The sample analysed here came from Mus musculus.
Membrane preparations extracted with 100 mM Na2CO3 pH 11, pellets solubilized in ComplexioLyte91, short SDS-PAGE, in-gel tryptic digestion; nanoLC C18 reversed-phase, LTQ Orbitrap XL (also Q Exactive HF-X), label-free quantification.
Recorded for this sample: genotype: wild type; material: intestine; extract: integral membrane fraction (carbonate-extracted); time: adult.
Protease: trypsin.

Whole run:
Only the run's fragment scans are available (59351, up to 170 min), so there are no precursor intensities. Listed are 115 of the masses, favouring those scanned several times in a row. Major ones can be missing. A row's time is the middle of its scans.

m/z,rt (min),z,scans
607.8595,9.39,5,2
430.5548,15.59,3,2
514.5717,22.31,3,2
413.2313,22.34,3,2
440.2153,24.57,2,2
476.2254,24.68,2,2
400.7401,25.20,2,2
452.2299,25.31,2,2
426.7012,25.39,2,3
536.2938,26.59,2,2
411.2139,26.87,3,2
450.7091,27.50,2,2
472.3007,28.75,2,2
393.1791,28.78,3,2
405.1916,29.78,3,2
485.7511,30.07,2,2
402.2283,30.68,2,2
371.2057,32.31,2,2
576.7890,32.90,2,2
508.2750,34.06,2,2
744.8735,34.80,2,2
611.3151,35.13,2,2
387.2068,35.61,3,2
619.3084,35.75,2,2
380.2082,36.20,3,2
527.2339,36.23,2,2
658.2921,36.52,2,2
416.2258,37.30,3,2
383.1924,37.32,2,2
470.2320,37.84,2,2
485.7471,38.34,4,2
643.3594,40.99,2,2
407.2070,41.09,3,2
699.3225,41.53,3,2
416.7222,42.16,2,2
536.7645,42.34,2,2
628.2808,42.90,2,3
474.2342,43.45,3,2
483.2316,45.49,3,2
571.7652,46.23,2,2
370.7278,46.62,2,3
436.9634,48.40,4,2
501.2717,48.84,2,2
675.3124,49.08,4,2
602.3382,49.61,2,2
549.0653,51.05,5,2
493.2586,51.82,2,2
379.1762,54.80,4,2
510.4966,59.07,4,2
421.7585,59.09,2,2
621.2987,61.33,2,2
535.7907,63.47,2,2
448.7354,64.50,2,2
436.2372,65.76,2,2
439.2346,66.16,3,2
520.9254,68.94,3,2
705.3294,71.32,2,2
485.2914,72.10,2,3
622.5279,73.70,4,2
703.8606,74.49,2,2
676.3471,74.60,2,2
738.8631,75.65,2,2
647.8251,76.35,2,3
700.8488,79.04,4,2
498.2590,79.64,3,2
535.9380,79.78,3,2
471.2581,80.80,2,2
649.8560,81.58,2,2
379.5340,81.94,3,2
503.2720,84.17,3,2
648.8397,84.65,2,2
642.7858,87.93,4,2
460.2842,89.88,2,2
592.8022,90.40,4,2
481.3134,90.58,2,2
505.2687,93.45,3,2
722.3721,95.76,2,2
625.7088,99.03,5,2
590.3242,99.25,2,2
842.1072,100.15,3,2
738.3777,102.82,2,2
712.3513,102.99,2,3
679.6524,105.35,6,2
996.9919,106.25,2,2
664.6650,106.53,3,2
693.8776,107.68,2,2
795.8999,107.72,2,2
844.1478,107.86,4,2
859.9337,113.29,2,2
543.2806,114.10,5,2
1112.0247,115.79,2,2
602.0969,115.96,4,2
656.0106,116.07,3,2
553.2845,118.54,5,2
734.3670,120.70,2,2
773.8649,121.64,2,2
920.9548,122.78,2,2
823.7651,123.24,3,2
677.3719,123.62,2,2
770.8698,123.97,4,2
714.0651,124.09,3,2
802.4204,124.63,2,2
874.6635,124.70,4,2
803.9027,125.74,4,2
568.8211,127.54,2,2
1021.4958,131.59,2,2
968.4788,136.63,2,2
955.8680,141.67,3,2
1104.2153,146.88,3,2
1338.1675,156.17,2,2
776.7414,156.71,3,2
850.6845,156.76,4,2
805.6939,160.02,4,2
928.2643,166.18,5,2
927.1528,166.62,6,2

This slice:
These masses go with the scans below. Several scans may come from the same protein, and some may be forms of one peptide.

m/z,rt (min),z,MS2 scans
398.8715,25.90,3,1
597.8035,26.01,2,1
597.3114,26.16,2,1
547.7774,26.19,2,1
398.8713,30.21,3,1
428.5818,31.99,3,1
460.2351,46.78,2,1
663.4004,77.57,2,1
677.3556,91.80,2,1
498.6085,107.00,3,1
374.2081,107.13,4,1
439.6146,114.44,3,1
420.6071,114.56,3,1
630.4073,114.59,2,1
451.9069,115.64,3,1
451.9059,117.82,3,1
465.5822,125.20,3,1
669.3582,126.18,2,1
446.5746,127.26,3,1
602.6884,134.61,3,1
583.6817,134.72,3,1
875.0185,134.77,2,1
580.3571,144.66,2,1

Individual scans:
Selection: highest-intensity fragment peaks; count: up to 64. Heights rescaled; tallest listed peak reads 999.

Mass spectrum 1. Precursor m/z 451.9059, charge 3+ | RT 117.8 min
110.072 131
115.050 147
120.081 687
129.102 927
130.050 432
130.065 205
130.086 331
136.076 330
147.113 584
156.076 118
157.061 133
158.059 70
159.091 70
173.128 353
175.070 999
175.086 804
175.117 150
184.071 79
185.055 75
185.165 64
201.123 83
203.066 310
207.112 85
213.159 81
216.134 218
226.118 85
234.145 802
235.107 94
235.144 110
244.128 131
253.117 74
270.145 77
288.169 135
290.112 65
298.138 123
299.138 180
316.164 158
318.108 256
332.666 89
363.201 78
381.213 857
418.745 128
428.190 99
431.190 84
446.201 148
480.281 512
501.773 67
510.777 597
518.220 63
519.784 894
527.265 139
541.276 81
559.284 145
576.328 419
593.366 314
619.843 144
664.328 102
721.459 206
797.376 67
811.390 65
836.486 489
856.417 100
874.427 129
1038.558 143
First choice: DSLW(+15.99)DKLVFSK [0.90]
Ion assignments:
175.070,a2
129.102,y1-H2O
519.784,y8^2
381.213,y3
234.145,y2
120.081,imm F
510.777,y8-H2O^2
147.113,y1
480.281,y4
836.486,y7
576.328,y9^2
173.128,SL-CO internal
130.086,y1-NH3
593.366,y5
203.066,b2
318.108,W(+15.99)D internal
216.134,y2-H2O
721.459,y6
316.164,LW(+15.99) internal
446.201,W(+15.99)DK internal
559.284,LW(+15.99)DK internal
619.843,y10^2
1038.558,y8
288.169,LW(+15.99)-CO internal
244.128,DK internal
874.427,b7
418.745,y7^2
298.138,b3-H2O
856.417,b7-H2O
235.107,FS internal
207.112,FS-CO internal
431.190,LW(+15.99)D internal
201.123,SL internal
213.159,LV internal
363.201,y3-H2O
185.055,b2-H2O
159.091,imm W
290.112,W(+15.99)D-CO internal
185.165,LV-CO internal
518.220,b4

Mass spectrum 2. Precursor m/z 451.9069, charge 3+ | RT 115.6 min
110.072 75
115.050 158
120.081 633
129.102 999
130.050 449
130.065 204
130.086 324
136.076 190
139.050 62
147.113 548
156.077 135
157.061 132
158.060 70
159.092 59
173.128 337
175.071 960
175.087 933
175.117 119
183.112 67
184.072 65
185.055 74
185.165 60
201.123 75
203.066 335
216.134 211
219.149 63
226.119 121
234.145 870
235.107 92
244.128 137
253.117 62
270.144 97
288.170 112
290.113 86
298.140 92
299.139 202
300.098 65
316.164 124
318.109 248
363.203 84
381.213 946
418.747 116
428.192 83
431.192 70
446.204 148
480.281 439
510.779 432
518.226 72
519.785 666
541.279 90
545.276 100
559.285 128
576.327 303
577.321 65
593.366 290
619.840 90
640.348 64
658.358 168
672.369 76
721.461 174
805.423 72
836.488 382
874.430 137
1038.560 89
The same precursor as scan 1, but 2 min earlier. The peaks in common include scan 1's y5, y6, y7, y7^2, y8, y8^2, y9^2 and y10^2.
First choice: DSLW(+15.99)DKLVFSK [0.90]
Ion assignments:
129.102,y1-H2O
175.071,a2
381.213,y3
234.145,y2
519.785,y8^2
120.081,imm F
147.113,y1
480.281,y4
510.779,y8-H2O^2
836.488,y7
173.128,SL-CO internal
203.066,b2
130.086,y1-NH3
576.327,y9^2
593.366,y5
318.109,W(+15.99)D internal
216.134,y2-H2O
721.461,y6
446.204,W(+15.99)DK internal
874.430,b7
244.128,DK internal
559.285,LW(+15.99)DK internal
316.164,LW(+15.99) internal
418.747,y7^2
288.170,LW(+15.99)-CO internal
235.107,FS internal
298.140,b3-H2O
619.840,y10^2
1038.560,y8
290.113,W(+15.99)D-CO internal
363.203,y3-H2O
201.123,SL internal
185.055,b2-H2O
518.226,b4
431.192,LW(+15.99)D internal
183.112,SL-H2O internal
159.092,imm W

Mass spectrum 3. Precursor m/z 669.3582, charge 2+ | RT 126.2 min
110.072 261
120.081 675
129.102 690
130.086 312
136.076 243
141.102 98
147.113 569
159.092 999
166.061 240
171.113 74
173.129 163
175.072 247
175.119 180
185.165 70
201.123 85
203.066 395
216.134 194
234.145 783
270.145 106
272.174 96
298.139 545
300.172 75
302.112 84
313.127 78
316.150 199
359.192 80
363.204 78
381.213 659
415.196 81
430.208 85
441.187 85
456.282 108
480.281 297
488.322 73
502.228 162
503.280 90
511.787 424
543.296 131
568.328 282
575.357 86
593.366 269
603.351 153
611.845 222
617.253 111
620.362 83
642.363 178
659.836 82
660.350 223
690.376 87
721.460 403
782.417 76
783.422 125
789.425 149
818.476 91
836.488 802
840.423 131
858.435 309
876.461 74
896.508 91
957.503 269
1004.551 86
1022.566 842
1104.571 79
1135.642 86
Compared with scan 1, this peptide measures about 15.99 Da lighter. The peaks in common include that scan's b2, y1, y2, y3, y4, y5, y6 and y7. Shifted by that mass, divided by the ion's charge: that scan's b4 to 502.228, b7 to 858.435, y8 to 1022.566, y8^2 to 511.787, y9^2 to 568.328.
First choice: DSLWDKLVFSK [0.99]
Ion assignments:
159.092,imm W
1022.566,y8
836.488,y7
234.145,y2
129.102,y1-H2O
120.081,imm F
381.213,y3
147.113,y1
298.139,b3-H2O
511.787,y8^2
721.460,y6
203.066,b2
130.086,y1-NH3
858.435,b7
480.281,y4
568.328,y9^2
957.503,b8
593.366,y5
175.072,a2
660.350,prec-H2O^2
611.845,y10^2
316.150,b3
216.134,y2-H2O
173.129,SL-CO internal
502.228,b4
543.296,LWDK internal
840.423,b7-H2O
617.253,b5
456.282,DKLV internal
272.174,LW-CO internal
818.476,y7-H2O
1135.642,y9
1004.551,y8-H2O
575.357,y5-H2O
430.208,WDK internal
201.123,SL internal
302.112,WD internal
415.196,LWD internal
1104.571,b9
363.204,y3-H2O
300.172,LW internal
488.322,KLVF internal

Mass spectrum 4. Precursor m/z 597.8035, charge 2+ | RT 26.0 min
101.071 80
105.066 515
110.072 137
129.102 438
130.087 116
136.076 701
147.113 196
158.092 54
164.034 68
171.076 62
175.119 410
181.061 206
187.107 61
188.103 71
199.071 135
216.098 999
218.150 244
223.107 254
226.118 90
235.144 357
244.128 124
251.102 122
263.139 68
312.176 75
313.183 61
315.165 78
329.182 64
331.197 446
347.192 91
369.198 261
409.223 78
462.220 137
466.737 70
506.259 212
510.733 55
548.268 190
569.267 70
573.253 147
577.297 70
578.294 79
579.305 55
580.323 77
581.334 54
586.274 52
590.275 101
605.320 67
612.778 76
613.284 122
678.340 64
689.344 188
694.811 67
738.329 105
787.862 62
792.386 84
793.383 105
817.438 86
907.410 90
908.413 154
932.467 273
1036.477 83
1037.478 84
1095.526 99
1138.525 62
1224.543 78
First choice: VYDKVQN(+0.98)EAK [0.99]
Ion assignments:
136.076,imm Y
129.102,y1-H2O
235.144,a2
932.467,y8
218.150,y2
506.259,b4
147.113,y1
548.268,y9^2
689.344,y6
573.253,y5-NH3
462.220,y4
130.087,y1-NH3
590.275,y5
1095.526,y9
347.192,y3
817.438,y7
101.071,imm Q
409.223,y7^2
466.737,y8^2
263.139,b2
329.182,y3-H2O

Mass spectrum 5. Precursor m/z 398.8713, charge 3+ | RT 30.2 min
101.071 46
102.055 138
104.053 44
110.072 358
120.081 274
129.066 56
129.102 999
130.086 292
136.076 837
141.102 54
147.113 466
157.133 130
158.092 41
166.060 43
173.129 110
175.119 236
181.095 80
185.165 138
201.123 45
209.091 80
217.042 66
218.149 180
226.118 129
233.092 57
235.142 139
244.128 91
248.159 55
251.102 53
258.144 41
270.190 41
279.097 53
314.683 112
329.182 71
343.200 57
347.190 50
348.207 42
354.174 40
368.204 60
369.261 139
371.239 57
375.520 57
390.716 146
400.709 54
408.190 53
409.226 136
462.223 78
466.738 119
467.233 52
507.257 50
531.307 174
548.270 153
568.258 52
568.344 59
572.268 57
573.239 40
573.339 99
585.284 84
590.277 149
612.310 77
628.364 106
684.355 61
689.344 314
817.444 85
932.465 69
Same neutral mass as scan 4, in a different charge state, but 4 min later. The peaks in common include scan 4's y4, y5, y6, y7, y7^2, y8, y8^2 and y9^2.
First choice: VYDKVQN(+0.98)EAK [0.95]
Ion assignments:
129.102,y1-H2O
136.076,imm Y
147.113,y1
689.344,y6
130.086,y1-NH3
218.149,y2
548.270,y9^2
590.277,y5
235.142,a2
102.055,imm E
409.226,y7^2
466.738,y8^2
817.444,y7
462.223,y4
329.182,y3-H2O
932.465,y8
343.200,DKV internal
572.268,y5-H2O
400.709,y7-NH3^2
347.190,y3
101.071,imm Q
201.123,y2-NH3

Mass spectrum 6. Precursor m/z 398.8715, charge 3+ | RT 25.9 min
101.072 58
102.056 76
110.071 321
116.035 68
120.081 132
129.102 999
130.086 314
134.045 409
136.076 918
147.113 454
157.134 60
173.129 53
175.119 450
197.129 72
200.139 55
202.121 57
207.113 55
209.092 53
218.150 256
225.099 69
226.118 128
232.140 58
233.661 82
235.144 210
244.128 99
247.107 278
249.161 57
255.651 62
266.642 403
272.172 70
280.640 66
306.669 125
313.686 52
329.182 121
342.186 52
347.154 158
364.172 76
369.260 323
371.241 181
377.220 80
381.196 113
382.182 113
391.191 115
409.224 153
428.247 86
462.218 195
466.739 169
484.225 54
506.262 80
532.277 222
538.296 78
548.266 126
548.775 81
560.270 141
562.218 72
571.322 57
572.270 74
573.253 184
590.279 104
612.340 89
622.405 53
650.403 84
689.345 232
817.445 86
The same neutral mass as scan 4, at another charge and at about the same time. The peaks in common include scan 4's y2, y4, y5, y6, y7, y7^2, y8^2 and y9^2.
First choice: VYDKVQN(+0.98)EAK [0.98]
Ion assignments:
129.102,y1-H2O
136.076,imm Y
147.113,y1
130.086,y1-NH3
218.150,y2
689.345,y6
235.144,a2
462.218,y4
573.253,y5-NH3
466.739,y8^2
409.224,y7^2
548.266,y9^2
329.182,y3-H2O
590.279,y5
817.445,y7
506.262,b4
102.056,imm E
572.270,y5-H2O
101.072,imm Q
200.139,y2-H2O

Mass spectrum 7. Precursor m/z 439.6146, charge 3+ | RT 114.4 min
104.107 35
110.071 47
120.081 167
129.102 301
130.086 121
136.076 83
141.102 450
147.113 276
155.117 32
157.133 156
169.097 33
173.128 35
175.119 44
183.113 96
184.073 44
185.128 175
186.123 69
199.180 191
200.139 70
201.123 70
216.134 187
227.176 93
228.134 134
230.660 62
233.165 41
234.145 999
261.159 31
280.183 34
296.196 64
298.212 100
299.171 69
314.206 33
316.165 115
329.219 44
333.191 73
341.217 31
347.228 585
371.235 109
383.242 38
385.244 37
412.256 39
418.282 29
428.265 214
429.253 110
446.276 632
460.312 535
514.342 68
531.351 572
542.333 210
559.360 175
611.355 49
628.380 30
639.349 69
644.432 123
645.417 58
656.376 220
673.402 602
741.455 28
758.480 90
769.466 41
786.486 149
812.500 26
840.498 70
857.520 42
First choice: K(+57.02)FLLNLAIISK [0.60]; alternatively (+57.02)-KFLLNLAIISK [0.30]
These differ only in where the modification sits.
Ion assignments (first sequence):
234.145,y2
446.276,b3
673.402,b5
347.228,y3
531.351,y5
460.312,y4
129.102,y1-H2O
147.113,y1
656.376,b5-NH3
428.265,b3-H2O
542.333,b4-NH3
199.180,LL-CO internal
216.134,y2-H2O
185.128,LA internal
559.360,b4
120.081,imm F
157.133,LA-CO internal
786.486,b6
228.134,LN internal
644.432,y6
130.086,y1-NH3
316.165,b2-NH3
429.253,b3-NH3
298.212,LAI internal
183.113,IS-H2O internal
227.176,LL internal
758.480,y7
333.191,b2
840.498,b7-NH3
201.123,IS internal
200.139,LN-CO internal
299.171,NLA internal
230.660,y4^2
329.219,y3-H2O
857.520,b7
769.466,b6-NH3
233.165,FL-CO internal
412.256,LNLA internal
385.244,AIIS internal
173.128,IS-CO internal
280.183,b4^2
314.206,y6-NH3^2
261.159,FL internal
341.217,LLN internal
418.282,a3
741.455,y7-NH3

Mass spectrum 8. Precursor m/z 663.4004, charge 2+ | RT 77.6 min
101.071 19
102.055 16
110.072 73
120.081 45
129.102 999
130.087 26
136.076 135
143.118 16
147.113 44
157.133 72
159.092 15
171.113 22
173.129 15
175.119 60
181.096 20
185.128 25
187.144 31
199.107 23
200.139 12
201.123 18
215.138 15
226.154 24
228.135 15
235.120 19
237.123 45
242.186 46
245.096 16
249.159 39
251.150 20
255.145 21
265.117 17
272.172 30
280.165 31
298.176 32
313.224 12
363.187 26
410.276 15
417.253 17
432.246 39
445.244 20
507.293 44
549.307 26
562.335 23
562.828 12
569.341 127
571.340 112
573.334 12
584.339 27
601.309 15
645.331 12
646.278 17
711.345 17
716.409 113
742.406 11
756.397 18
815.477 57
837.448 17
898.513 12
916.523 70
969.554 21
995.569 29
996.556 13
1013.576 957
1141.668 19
First choice: ALKPTVFPTVPR [0.99]
Ion assignments:
1013.576,y9
569.341,y5
716.409,y6
571.340,y10^2
157.133,a2
916.523,y8
175.119,y1
815.477,y7
242.186,LK internal
120.081,imm F
507.293,y9^2
298.176,PTV internal
280.165,PTV-H2O internal
272.172,y2
995.569,y9-H2O
185.128,b2
226.154,KP internal
562.335,y10-H2O^2
199.107,PT internal
171.113,PT-CO internal
255.145,y2-NH3
181.096,PT-H2O internal
445.244,PTVF internal
1141.668,y10
201.123,TV internal
173.129,TV-CO internal
410.276,b4
996.556,y9-NH3
562.828,y10-NH3^2
898.513,y8-H2O
313.224,b3

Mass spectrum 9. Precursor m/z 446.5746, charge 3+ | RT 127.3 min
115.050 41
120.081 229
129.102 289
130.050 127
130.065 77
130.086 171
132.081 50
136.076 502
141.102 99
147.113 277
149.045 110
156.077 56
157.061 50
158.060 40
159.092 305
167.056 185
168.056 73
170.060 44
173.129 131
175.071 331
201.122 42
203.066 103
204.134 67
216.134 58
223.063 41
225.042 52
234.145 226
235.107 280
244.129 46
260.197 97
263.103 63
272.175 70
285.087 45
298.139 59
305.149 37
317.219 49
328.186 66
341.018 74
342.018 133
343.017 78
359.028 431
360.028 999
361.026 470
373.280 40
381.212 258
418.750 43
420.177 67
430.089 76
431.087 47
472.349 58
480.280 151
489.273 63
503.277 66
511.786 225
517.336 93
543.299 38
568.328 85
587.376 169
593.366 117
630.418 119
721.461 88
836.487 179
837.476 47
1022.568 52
The same neutral mass as scan 3, in a different charge state. Shared peaks include scan 3's y3, y4, y5, y6, y7, y8, y8^2 and y9^2.
First choice: DSLWDKLVFSK [0.99]
Ion assignments:
175.071,a2
159.092,imm W
129.102,y1-H2O
147.113,y1
381.212,y3
120.081,imm F
234.145,y2
511.786,y8^2
836.487,y7
130.086,y1-NH3
480.280,y4
593.366,y5
203.066,b2
721.461,y6
568.328,y9^2
503.277,y8-NH3^2
298.139,b3-H2O
216.134,y2-H2O
1022.568,y8
418.750,y7^2

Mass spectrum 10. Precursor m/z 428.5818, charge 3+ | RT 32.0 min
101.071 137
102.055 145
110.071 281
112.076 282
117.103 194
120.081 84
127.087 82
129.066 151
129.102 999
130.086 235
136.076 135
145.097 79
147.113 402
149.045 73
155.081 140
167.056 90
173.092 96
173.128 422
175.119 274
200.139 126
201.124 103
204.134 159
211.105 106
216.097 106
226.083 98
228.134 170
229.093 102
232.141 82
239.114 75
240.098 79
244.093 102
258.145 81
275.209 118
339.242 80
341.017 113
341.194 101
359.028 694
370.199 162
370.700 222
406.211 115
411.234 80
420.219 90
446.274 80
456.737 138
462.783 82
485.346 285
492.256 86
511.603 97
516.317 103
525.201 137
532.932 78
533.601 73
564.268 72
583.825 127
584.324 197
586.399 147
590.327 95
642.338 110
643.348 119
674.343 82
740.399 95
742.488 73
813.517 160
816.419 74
First choice: VQNEAK(+27.99)TPLKK [0.80]; alternatively VQNEAKT(+27.99)PLKK [0.05]
These differ only in where the modification sits.
Ion assignments (first sequence):
129.102,y1-H2O
147.113,y1
485.346,y4
130.086,y1-NH3
584.324,y10-NH3^2
228.134,b2
813.517,y7
586.399,y5
102.055,imm E
101.071,imm Q
583.825,y10-H2O^2
200.139,a2
275.209,y2
211.105,b2-NH3
462.783,y8-H2O^2
339.242,PLK internal
742.488,y6

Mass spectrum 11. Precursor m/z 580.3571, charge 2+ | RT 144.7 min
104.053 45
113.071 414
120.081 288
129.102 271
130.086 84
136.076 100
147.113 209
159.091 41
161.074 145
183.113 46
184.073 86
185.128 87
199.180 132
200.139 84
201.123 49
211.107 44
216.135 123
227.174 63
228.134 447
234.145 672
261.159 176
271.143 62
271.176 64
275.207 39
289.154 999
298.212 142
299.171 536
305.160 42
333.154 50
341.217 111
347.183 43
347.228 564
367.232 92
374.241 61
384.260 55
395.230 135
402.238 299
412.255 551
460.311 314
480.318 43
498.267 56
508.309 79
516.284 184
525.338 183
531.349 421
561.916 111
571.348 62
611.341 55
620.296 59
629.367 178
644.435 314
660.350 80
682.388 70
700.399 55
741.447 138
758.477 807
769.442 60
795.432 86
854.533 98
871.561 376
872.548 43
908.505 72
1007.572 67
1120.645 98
First choice: (+27.99)-FLLNLAIISK [0.80]
Ion assignments:
289.154,b2
758.477,y7
234.145,y2
347.228,y3
412.255,LNLA internal
299.171,NLA internal
228.134,LN internal
531.349,y5
871.561,y8
644.435,y6
460.311,y4
402.238,b3
120.081,imm F
129.102,y1-H2O
147.113,y1
516.284,b4
629.367,b5
261.159,a2
298.212,LAI internal
741.447,y7-NH3
199.180,LL-CO internal
216.135,y2-H2O
341.217,LLN internal
854.533,y8-NH3
185.128,LA internal
130.086,y1-NH3
200.139,LN-CO internal
682.388,b6-H2O
227.174,LL internal
271.143,b2-H2O
571.348,prec-H2O^2
374.241,a3
498.267,b4-H2O
700.399,b6
201.123,IS internal
183.113,IS-H2O internal

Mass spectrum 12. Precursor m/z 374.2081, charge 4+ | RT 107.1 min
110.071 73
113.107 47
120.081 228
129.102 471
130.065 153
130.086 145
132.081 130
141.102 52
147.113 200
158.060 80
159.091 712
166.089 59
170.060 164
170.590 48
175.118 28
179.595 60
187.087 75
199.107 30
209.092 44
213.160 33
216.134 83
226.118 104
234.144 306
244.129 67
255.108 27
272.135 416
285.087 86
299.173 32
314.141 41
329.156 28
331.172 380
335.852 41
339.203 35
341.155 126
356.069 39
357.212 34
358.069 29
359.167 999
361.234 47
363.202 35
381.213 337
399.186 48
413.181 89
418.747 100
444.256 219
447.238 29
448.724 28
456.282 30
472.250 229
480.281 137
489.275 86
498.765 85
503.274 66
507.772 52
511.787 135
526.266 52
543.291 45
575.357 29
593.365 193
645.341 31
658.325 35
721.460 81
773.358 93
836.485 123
Against scan 9, the neutral mass is about 156.10 Da heavier. Recurring here: scan 9's y2, y3, y4, y5, y6, y7, y7^2 and y8^2. Moved by the same mass: that scan's b2 to 359.167 (b3 here).
First choice: RDSLWDKLVFSK [0.99]
Ion assignments:
359.167,b3
159.091,imm W
129.102,y1-H2O
272.135,b2
331.172,a3
381.213,y3
234.144,y2
472.250,b4
120.081,imm F
444.256,a4
147.113,y1
593.365,y5
130.086,y1-NH3
480.281,y4
511.787,y8^2
341.155,b3-H2O
836.485,y7
418.747,y7^2
773.358,b6
498.765,b8-H2O^2
216.134,y2-H2O
721.460,y6
244.129,DK internal
503.274,y8-NH3^2
507.772,b8^2
361.234,y6^2
543.291,LWDK internal
363.202,y3-H2O
658.325,b5
357.212,DKL internal
213.160,LV internal
456.282,DKLV internal
575.357,y5-H2O
255.108,b2-NH3

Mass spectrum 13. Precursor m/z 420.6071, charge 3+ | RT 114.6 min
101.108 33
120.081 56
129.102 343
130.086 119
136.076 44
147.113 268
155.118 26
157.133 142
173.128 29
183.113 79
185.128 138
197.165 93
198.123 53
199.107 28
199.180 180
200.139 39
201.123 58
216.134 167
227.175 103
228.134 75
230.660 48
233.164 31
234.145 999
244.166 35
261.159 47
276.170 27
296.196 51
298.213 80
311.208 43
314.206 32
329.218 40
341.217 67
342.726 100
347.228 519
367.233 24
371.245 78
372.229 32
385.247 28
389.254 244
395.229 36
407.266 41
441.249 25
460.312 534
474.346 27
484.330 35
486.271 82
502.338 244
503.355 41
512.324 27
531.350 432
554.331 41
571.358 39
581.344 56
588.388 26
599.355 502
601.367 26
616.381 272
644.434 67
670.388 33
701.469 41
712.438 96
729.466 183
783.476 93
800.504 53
First choice: KFLLNLAIISK [0.99]
Ion assignments:
234.145,y2
460.312,y4
347.228,y3
599.355,b5-NH3
531.350,y5
129.102,y1-H2O
616.381,b5
147.113,y1
389.254,b3
502.338,b4
729.466,b6
199.180,LL-CO internal
216.134,y2-H2O
157.133,LA-CO internal
185.128,LA internal
130.086,y1-NH3
227.175,LL internal
712.438,b6-NH3
783.476,b7-NH3
298.213,LAI internal
183.113,IS-H2O internal
371.245,b3-H2O
228.134,LN internal
341.217,LLN internal
644.434,y6
201.123,IS internal
120.081,imm F
800.504,b7
230.660,y4^2
261.159,FL internal
701.469,a6
329.218,y3-H2O
200.139,LN-CO internal
484.330,b4-H2O
101.108,a1
372.229,b3-NH3
314.206,y6-NH3^2
233.164,FL-CO internal
173.128,IS-CO internal
385.247,AIIS internal
276.170,b2
474.346,a4
588.388,a5

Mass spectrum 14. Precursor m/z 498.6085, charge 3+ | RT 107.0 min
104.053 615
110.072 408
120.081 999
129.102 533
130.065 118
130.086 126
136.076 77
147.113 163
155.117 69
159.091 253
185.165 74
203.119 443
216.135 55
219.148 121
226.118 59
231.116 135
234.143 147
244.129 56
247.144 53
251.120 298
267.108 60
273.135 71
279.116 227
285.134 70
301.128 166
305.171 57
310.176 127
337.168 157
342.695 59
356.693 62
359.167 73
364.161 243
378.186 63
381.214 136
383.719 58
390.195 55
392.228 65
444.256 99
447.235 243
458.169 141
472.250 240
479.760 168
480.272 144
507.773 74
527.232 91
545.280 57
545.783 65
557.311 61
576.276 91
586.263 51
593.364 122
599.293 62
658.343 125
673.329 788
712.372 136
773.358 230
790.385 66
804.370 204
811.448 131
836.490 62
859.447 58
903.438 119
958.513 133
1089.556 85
Same neutral mass as scan 12, in a different charge state and at about the same time. The peaks in common include scan 12's b4, b6, b8^2, y1, y2, y3, y5 and y7.
First choice: RDSLWDKLVFSK [0.99]
Ion assignments:
120.081,imm F
129.102,y1-H2O
159.091,imm W
472.250,b4
773.358,b6
147.113,y1
234.143,y2
381.214,y3
130.086,y1-NH3
593.364,y5
444.256,a4
507.773,b8^2
359.167,b3
836.490,y7
557.311,b9^2
216.135,y2-H2O
Further peaks fit a co-eluting peptide: GKHFELVFMVMPEHYK (4+, m/z 498.75): y2 310.176, y3 447.235, y4 576.276, b5 599.293, y5 673.329, y6 804.370, b7 811.448, y7 903.438, b8 958.513, b9 1089.556

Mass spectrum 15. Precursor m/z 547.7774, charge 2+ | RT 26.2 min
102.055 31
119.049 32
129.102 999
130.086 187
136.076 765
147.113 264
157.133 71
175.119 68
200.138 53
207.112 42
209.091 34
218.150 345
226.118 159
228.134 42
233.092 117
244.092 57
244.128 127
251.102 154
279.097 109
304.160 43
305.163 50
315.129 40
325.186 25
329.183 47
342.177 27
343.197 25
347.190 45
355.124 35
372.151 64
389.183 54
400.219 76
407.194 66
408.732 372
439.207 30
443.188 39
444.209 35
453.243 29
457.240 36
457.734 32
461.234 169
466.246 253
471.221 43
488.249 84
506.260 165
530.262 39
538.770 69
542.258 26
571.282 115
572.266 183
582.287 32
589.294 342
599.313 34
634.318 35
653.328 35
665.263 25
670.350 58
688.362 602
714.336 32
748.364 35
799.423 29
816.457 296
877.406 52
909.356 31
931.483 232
Against scan 5, this peptide measures about 100.05 Da lighter. Recurring here: that scan's y1, y2 and y3. Moved by the same mass: scan 5's y6 to 589.294 (y5 here).
First choice: YDKVQNEAK [0.99]
Ion assignments:
129.102,y1-H2O
136.076,imm Y
688.362,y6
408.732,y7^2
218.150,y2
589.294,y5
816.457,y7
147.113,y1
466.246,y8^2
931.483,y8
130.086,y1-NH3
572.266,y5-NH3
461.234,y4
506.260,b4
251.102,a2
244.128,DK internal
571.282,y5-H2O
279.097,b2
488.249,b4-H2O
400.219,y7-NH3^2
538.770,prec-H2O^2
407.194,b3
372.151,QNE internal
670.350,y6-H2O
244.092,NE internal
389.183,b3-H2O
200.138,y2-H2O
877.406,b7
329.183,y3-H2O
347.190,y3
471.221,VQNE internal
228.134,VQ internal
315.129,NEA internal
443.188,QNEA internal
457.240,y8-H2O^2
634.318,b5
748.364,b6
444.209,y4-NH3
457.734,y8-NH3^2
102.055,imm E
439.207,b7^2
799.423,y7-NH3
342.177,VQN internal
343.197,DKV internal

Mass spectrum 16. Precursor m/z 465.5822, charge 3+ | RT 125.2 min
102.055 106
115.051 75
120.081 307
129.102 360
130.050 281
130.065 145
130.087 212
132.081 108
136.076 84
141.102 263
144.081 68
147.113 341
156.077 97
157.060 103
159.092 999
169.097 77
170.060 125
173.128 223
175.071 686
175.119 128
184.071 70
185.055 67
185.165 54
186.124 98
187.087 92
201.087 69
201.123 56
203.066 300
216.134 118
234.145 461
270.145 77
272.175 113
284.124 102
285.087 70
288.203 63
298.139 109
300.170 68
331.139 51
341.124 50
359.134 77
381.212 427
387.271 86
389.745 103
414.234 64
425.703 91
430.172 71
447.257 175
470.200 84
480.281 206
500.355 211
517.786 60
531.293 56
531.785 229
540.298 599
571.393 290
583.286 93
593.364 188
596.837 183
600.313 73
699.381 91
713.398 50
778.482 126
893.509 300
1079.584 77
Compared with scan 9, the neutral mass is about 57.02 Da heavier. Shared peaks include that scan's b2, y1, y2, y3, y4 and y5. Moved by the same mass, divided by the ion's charge: scan 9's y6 to 778.482, y7 to 893.509, y7^2 to 447.257, y8 to 1079.584, y8^2 to 540.298.
First choice: DSLWDK(+57.02)LVFSK [0.90]
Ion assignments:
159.092,imm W
175.071,a2
540.298,y8^2
234.145,y2
381.212,y3
129.102,y1-H2O
147.113,y1
120.081,imm F
203.066,b2
893.509,y7
531.785,y8-NH3^2
173.128,SL-CO internal
130.087,y1-NH3
480.281,y4
593.364,y5
596.837,y9^2
447.257,y7^2
778.482,y6
216.134,y2-H2O
272.175,LW-CO internal
298.139,b3-H2O
389.745,y6^2
1079.584,y8
600.313,LWDK(+57.02) internal
300.170,LW internal
185.055,b2-H2O
414.234,DK(+57.02)L internal
201.123,SL internal
531.293,y8-H2O^2

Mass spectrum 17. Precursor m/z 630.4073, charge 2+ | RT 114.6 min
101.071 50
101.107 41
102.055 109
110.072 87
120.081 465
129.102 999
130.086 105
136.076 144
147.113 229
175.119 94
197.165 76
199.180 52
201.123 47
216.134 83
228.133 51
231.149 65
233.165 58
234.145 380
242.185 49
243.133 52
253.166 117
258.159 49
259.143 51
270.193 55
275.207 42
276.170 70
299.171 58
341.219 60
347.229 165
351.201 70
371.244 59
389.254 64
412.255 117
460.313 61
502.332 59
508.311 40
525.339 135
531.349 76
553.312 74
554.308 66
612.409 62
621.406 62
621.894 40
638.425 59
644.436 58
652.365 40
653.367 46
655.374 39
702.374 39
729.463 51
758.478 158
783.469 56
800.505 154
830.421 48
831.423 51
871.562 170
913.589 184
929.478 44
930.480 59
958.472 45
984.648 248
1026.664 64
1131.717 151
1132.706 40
The same neutral mass as scan 13, in a different charge state and at about the same time. Recurring here: that scan's b6, b7, y1, y2, y3, y4, y5 and y6.
First choice: KFLLNLAIISK [0.99]
Ion assignments:
129.102,y1-H2O
120.081,imm F
234.145,y2
984.648,y9
147.113,y1
913.589,b8
871.562,y8
347.229,y3
758.478,y7
800.505,b7
1131.717,y10
412.255,LNLA internal
130.086,y1-NH3
216.134,y2-H2O
531.349,y5
276.170,b2
389.254,b3
1026.664,b9
621.406,prec-H2O^2
460.313,y4
341.219,LLN internal
371.244,b3-H2O
502.332,b4
644.436,y6
299.171,NLA internal
783.469,b7-NH3
259.143,b2-NH3
228.133,LN internal
729.463,b6
258.159,b2-H2O
201.123,IS internal
101.107,a1
621.894,prec-NH3^2

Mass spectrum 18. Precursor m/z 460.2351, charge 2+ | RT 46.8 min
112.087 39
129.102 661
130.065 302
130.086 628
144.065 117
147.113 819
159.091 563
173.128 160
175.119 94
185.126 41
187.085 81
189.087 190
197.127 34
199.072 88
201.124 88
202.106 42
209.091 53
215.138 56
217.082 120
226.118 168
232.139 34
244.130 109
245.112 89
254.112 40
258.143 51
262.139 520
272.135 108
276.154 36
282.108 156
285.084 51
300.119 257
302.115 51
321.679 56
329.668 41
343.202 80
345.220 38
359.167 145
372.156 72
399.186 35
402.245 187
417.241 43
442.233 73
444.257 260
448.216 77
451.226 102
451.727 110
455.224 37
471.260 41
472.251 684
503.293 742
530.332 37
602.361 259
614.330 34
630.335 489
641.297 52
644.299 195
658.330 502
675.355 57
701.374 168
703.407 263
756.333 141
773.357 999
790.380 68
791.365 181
Relative to scan 12, this peptide measures about 574.35 Da lighter. Shared peaks include scan 12's b2, b3, b4, b5, b6 and y1. Moved by the same mass: scan 12's y7 to 262.139 (y2 here).
First choice: RDSLWDK [0.99]
Ion assignments:
773.357,b6
147.113,y1
472.251,b4
129.102,y1-H2O
130.086,y1-NH3
159.091,imm W
262.139,y2
658.330,b5
630.335,a5
444.257,a4
173.128,SL-CO internal
359.167,b3
756.333,b6-NH3
451.727,prec-H2O^2 iso1
244.130,y2-H2O
272.135,b2
451.226,prec-H2O^2
245.112,y2-NH3
201.124,SL internal
448.216,y3
302.115,WD internal
329.668,b5^2
112.087,imm R-NH3
455.224,b4-NH3

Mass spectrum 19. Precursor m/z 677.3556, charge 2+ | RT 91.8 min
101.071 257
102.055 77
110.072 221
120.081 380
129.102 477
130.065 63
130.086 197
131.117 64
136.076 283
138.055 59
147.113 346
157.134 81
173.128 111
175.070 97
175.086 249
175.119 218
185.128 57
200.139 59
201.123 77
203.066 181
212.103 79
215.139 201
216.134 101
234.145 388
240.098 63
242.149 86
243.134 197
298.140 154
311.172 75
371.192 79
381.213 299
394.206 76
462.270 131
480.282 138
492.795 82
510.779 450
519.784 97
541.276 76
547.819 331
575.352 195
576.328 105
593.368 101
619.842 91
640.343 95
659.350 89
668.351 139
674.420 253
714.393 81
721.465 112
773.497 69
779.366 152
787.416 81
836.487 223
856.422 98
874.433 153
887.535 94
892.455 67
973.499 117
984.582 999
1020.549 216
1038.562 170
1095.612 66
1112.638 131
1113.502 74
The same neutral mass as scan 1, in a different charge state, but 26 min earlier. The peaks in common include that scan's y4, y5, y6, y7, y8, y8^2, y9^2 and y10^2.
First choice: DSLW(+15.99)DKLVFSK [0.90]
Ion assignments:
129.102,y1-H2O
510.779,y8-H2O^2
234.145,y2
120.081,imm F
147.113,y1
381.213,y3
836.487,y7
1020.549,y8-H2O
130.086,y1-NH3
575.352,y5-H2O
203.066,b2
1038.562,y8
298.140,b3-H2O
874.433,b7
668.351,prec-H2O^2
480.282,y4
462.270,y4-H2O
973.499,b8
721.465,y6
173.128,SL-CO internal
576.328,y9^2
216.134,y2-H2O
593.368,y5
856.422,b7-H2O
175.070,a2
519.784,y8^2
619.842,y10^2
201.123,SL internal

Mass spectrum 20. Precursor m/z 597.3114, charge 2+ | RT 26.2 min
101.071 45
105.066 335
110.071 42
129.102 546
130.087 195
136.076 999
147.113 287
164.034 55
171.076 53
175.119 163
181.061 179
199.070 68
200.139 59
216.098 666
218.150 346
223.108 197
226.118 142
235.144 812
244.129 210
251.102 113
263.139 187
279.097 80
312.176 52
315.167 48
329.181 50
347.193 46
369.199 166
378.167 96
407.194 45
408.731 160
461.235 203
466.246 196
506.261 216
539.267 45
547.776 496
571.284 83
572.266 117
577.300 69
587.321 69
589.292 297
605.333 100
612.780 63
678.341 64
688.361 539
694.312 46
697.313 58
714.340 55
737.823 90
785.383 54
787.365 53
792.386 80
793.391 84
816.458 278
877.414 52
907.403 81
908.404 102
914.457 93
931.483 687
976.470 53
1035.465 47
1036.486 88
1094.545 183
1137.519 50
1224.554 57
Against scan 5, the neutral mass is about 0.98 Da lighter. Recurring here: that scan's y1, y2 and y3. Moved by the same mass, divided by the ion's charge: scan 5's y4 to 461.235, y5 to 589.292, y6 to 688.361, y7 to 816.458, y7^2 to 408.731.
First choice: VYDKVQNEAK [0.99]
Ion assignments:
136.076,imm Y
235.144,a2
931.483,y8
129.102,y1-H2O
688.361,y6
547.776,y9^2
218.150,y2
589.292,y5
147.113,y1
816.458,y7
506.261,b4
244.129,DK internal
461.235,y4
466.246,y8^2
130.087,y1-NH3
263.139,b2
1094.545,y9
408.731,y7^2
572.266,y5-NH3
251.102,YD-CO internal
605.333,b5
378.167,b3
914.457,y8-NH3
571.284,y5-H2O
279.097,YD internal
587.321,b5-H2O
200.139,y2-H2O
976.470,b8
329.181,y3-H2O
347.193,y3
101.071,imm Q
407.194,YDK internal
539.267,y9-NH3^2
Further peaks fit a co-eluting peptide: SQVSYSTQDNTAHGHR (3+, m/z 596.61): y1 175.119, b2 216.098, y2 312.176, b3 315.167, y3 369.199, y6 678.341, y7 792.386, y9 1035.465

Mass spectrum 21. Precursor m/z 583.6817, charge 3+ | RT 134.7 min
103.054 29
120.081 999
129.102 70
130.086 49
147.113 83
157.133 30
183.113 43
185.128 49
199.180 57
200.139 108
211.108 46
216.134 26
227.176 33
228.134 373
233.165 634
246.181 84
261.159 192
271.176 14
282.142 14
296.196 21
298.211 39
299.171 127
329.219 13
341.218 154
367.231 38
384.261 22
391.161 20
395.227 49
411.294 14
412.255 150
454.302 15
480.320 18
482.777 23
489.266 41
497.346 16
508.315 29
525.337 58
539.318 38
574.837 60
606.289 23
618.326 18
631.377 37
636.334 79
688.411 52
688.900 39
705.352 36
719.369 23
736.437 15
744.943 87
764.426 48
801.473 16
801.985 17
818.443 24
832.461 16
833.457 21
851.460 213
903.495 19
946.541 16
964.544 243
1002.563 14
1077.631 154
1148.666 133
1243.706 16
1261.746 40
First choice: FLLNLAIISKFNEVK [0.99]
Ion assignments:
120.081,imm F
233.165,a2
228.134,LN internal
964.544,y8
851.460,y7
261.159,b2
1077.631,y9
341.218,LLN internal
412.255,LNLA internal
1148.666,y10
299.171,NLA internal
200.139,LN-CO internal
744.943,y13^2
246.181,y2
147.113,y1
636.334,y5
129.102,y1-H2O
574.837,y10^2
199.180,LL-CO internal
130.086,y1-NH3
185.128,LA internal
764.426,y6
489.266,y4
1261.746,y11
298.211,LAI internal
539.318,y9^2
631.377,y11^2
227.176,LL internal
157.133,LA-CO internal
216.134,SK internal
482.777,y8^2
833.457,y7-H2O
391.161,FNE internal
618.326,y5-H2O
946.541,y8-H2O
454.302,LLNL internal
411.294,LAII internal
329.219,ISK internal

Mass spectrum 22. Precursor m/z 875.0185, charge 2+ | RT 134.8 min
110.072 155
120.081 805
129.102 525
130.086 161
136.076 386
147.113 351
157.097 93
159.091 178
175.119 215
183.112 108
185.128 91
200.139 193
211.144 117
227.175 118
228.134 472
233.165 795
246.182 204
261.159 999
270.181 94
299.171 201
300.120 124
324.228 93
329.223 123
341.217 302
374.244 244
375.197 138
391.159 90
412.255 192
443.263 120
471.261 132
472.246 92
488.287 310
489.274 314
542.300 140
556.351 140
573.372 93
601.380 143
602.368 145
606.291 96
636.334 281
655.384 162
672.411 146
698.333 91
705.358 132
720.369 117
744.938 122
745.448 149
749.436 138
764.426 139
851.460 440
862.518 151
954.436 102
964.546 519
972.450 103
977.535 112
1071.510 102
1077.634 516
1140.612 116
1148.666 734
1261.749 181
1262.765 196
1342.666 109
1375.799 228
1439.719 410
The same neutral mass as scan 21, at another charge and at about the same time. The peaks in common include scan 21's y5, y6, y7, y8, y9, y10, y11 and y13^2.
First choice: FLLNLAIISKFNEVK [0.99]
Ion assignments:
261.159,b2
120.081,imm F
233.165,a2
1148.666,y10
129.102,y1-H2O
964.546,y8
1077.634,y9
228.134,LN internal
851.460,y7
147.113,y1
489.274,y4
488.287,b4
341.217,LLN internal
636.334,y5
374.244,b3
1375.799,y12
246.182,y2
299.171,NLA internal
200.139,LN-CO internal
412.255,LNLA internal
1261.749,y11
655.384,b6-NH3
130.086,y1-NH3
672.411,b6
601.380,b5
764.426,y6
471.261,b4-NH3
744.938,y13^2
227.175,LL internal
573.372,a5
472.246,y4-NH3
185.128,LA internal
391.159,FNE internal
Further peaks fit a co-eluting peptide: GVLDKDPC(+57.02)SVLPSDYDLFINLSR (3+, m/z 875.11): b2 157.097, y1 175.119, b3 270.181, y6 749.436, y7 862.518, b9 972.450, y8 977.535, b10 1071.510, y9 1140.612, y11 1342.666, y12 1439.719

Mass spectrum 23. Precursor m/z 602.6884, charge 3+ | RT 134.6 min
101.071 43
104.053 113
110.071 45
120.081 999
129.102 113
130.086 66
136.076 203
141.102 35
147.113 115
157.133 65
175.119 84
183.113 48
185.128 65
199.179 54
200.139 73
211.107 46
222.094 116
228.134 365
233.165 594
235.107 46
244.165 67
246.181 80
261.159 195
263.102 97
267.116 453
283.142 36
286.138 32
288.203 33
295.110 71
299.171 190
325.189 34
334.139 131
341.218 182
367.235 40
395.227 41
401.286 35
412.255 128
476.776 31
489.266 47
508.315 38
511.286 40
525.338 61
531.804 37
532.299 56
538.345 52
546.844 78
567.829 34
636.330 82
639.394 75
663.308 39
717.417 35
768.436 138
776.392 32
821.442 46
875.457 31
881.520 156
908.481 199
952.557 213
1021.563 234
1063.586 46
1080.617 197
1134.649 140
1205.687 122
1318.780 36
Against scan 21, this peptide measures about 57.02 Da heavier. Shared peaks include scan 21's b2, y1, y2, y4 and y5. Shifted by that mass, divided by the ion's charge: scan 21's y6 to 821.442, y7 to 908.481, y8 to 1021.563, y8^2 to 511.286, y9 to 1134.649.
First choice: FLLNLAIISK(+57.02)FNEVK [0.90]
Ion assignments:
120.081,imm F
233.165,a2
228.134,LN internal
1021.563,y8
908.481,y7
261.159,b2
299.171,NLA internal
341.218,LLN internal
1134.649,y9
412.255,LNLA internal
1205.687,y10
147.113,y1
129.102,y1-H2O
636.330,y5
246.181,y2
200.139,LN-CO internal
130.086,y1-NH3
185.128,LA internal
157.133,LA-CO internal
489.266,y4
821.442,y6
511.286,y8^2
1318.780,y11
567.829,y9^2

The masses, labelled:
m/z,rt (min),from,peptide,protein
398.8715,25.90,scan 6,VYDKVQN(+0.98)EAK,Acsl5
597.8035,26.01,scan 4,VYDKVQN(+0.98)EAK,Acsl5
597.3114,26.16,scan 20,VYDKVQNEAK,Acsl5
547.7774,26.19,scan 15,YDKVQNEAK,Acsl5
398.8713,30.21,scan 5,VYDKVQN(+0.98)EAK,Acsl5
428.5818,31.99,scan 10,VQNEAK(+27.99)TPLKK (site uncertain),Acsl5
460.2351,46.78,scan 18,RDSLWDK,Acsl5
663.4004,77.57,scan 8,ALKPTVFPTVPR,Acsl5
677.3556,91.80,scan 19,DSLW(+15.99)DKLVFSK,Acsl5
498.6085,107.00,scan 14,RDSLWDKLVFSK,Acsl5
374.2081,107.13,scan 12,RDSLWDKLVFSK,Acsl5
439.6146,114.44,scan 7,K(+57.02)FLLNLAIISK (site uncertain),Acsl5
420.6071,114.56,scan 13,KFLLNLAIISK,Acsl5
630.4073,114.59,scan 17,KFLLNLAIISK,Acsl5
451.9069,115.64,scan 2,DSLW(+15.99)DKLVFSK,Acsl5
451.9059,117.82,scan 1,DSLW(+15.99)DKLVFSK,Acsl5
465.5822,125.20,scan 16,DSLWDK(+57.02)LVFSK,Acsl5
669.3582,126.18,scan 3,DSLWDKLVFSK,Acsl5
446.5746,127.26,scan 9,DSLWDKLVFSK,Acsl5
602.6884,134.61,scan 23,FLLNLAIISK(+57.02)FNEVK,Acsl5
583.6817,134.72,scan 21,FLLNLAIISKFNEVK,Acsl5
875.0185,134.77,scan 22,FLLNLAIISKFNEVK,Acsl5
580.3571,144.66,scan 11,(+27.99)-FLLNLAIISK (uncertain),"Acsl5, if the peptide is right"

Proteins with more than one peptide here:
- Scans 1, 2, 3, 4, 5, 6, 7, 8, 9, 10, 12, 13, 14, 15, 16, 17, 18, 19, 20, 21, 22 and 23: 9 peptides of Long-chain-fatty-acid--CoA ligase 5 (Acsl5, Q8JZR0). These scans cover residues 342-353, 358-387 and 393-404 of its 683 residues. Scan 11 may belong here too.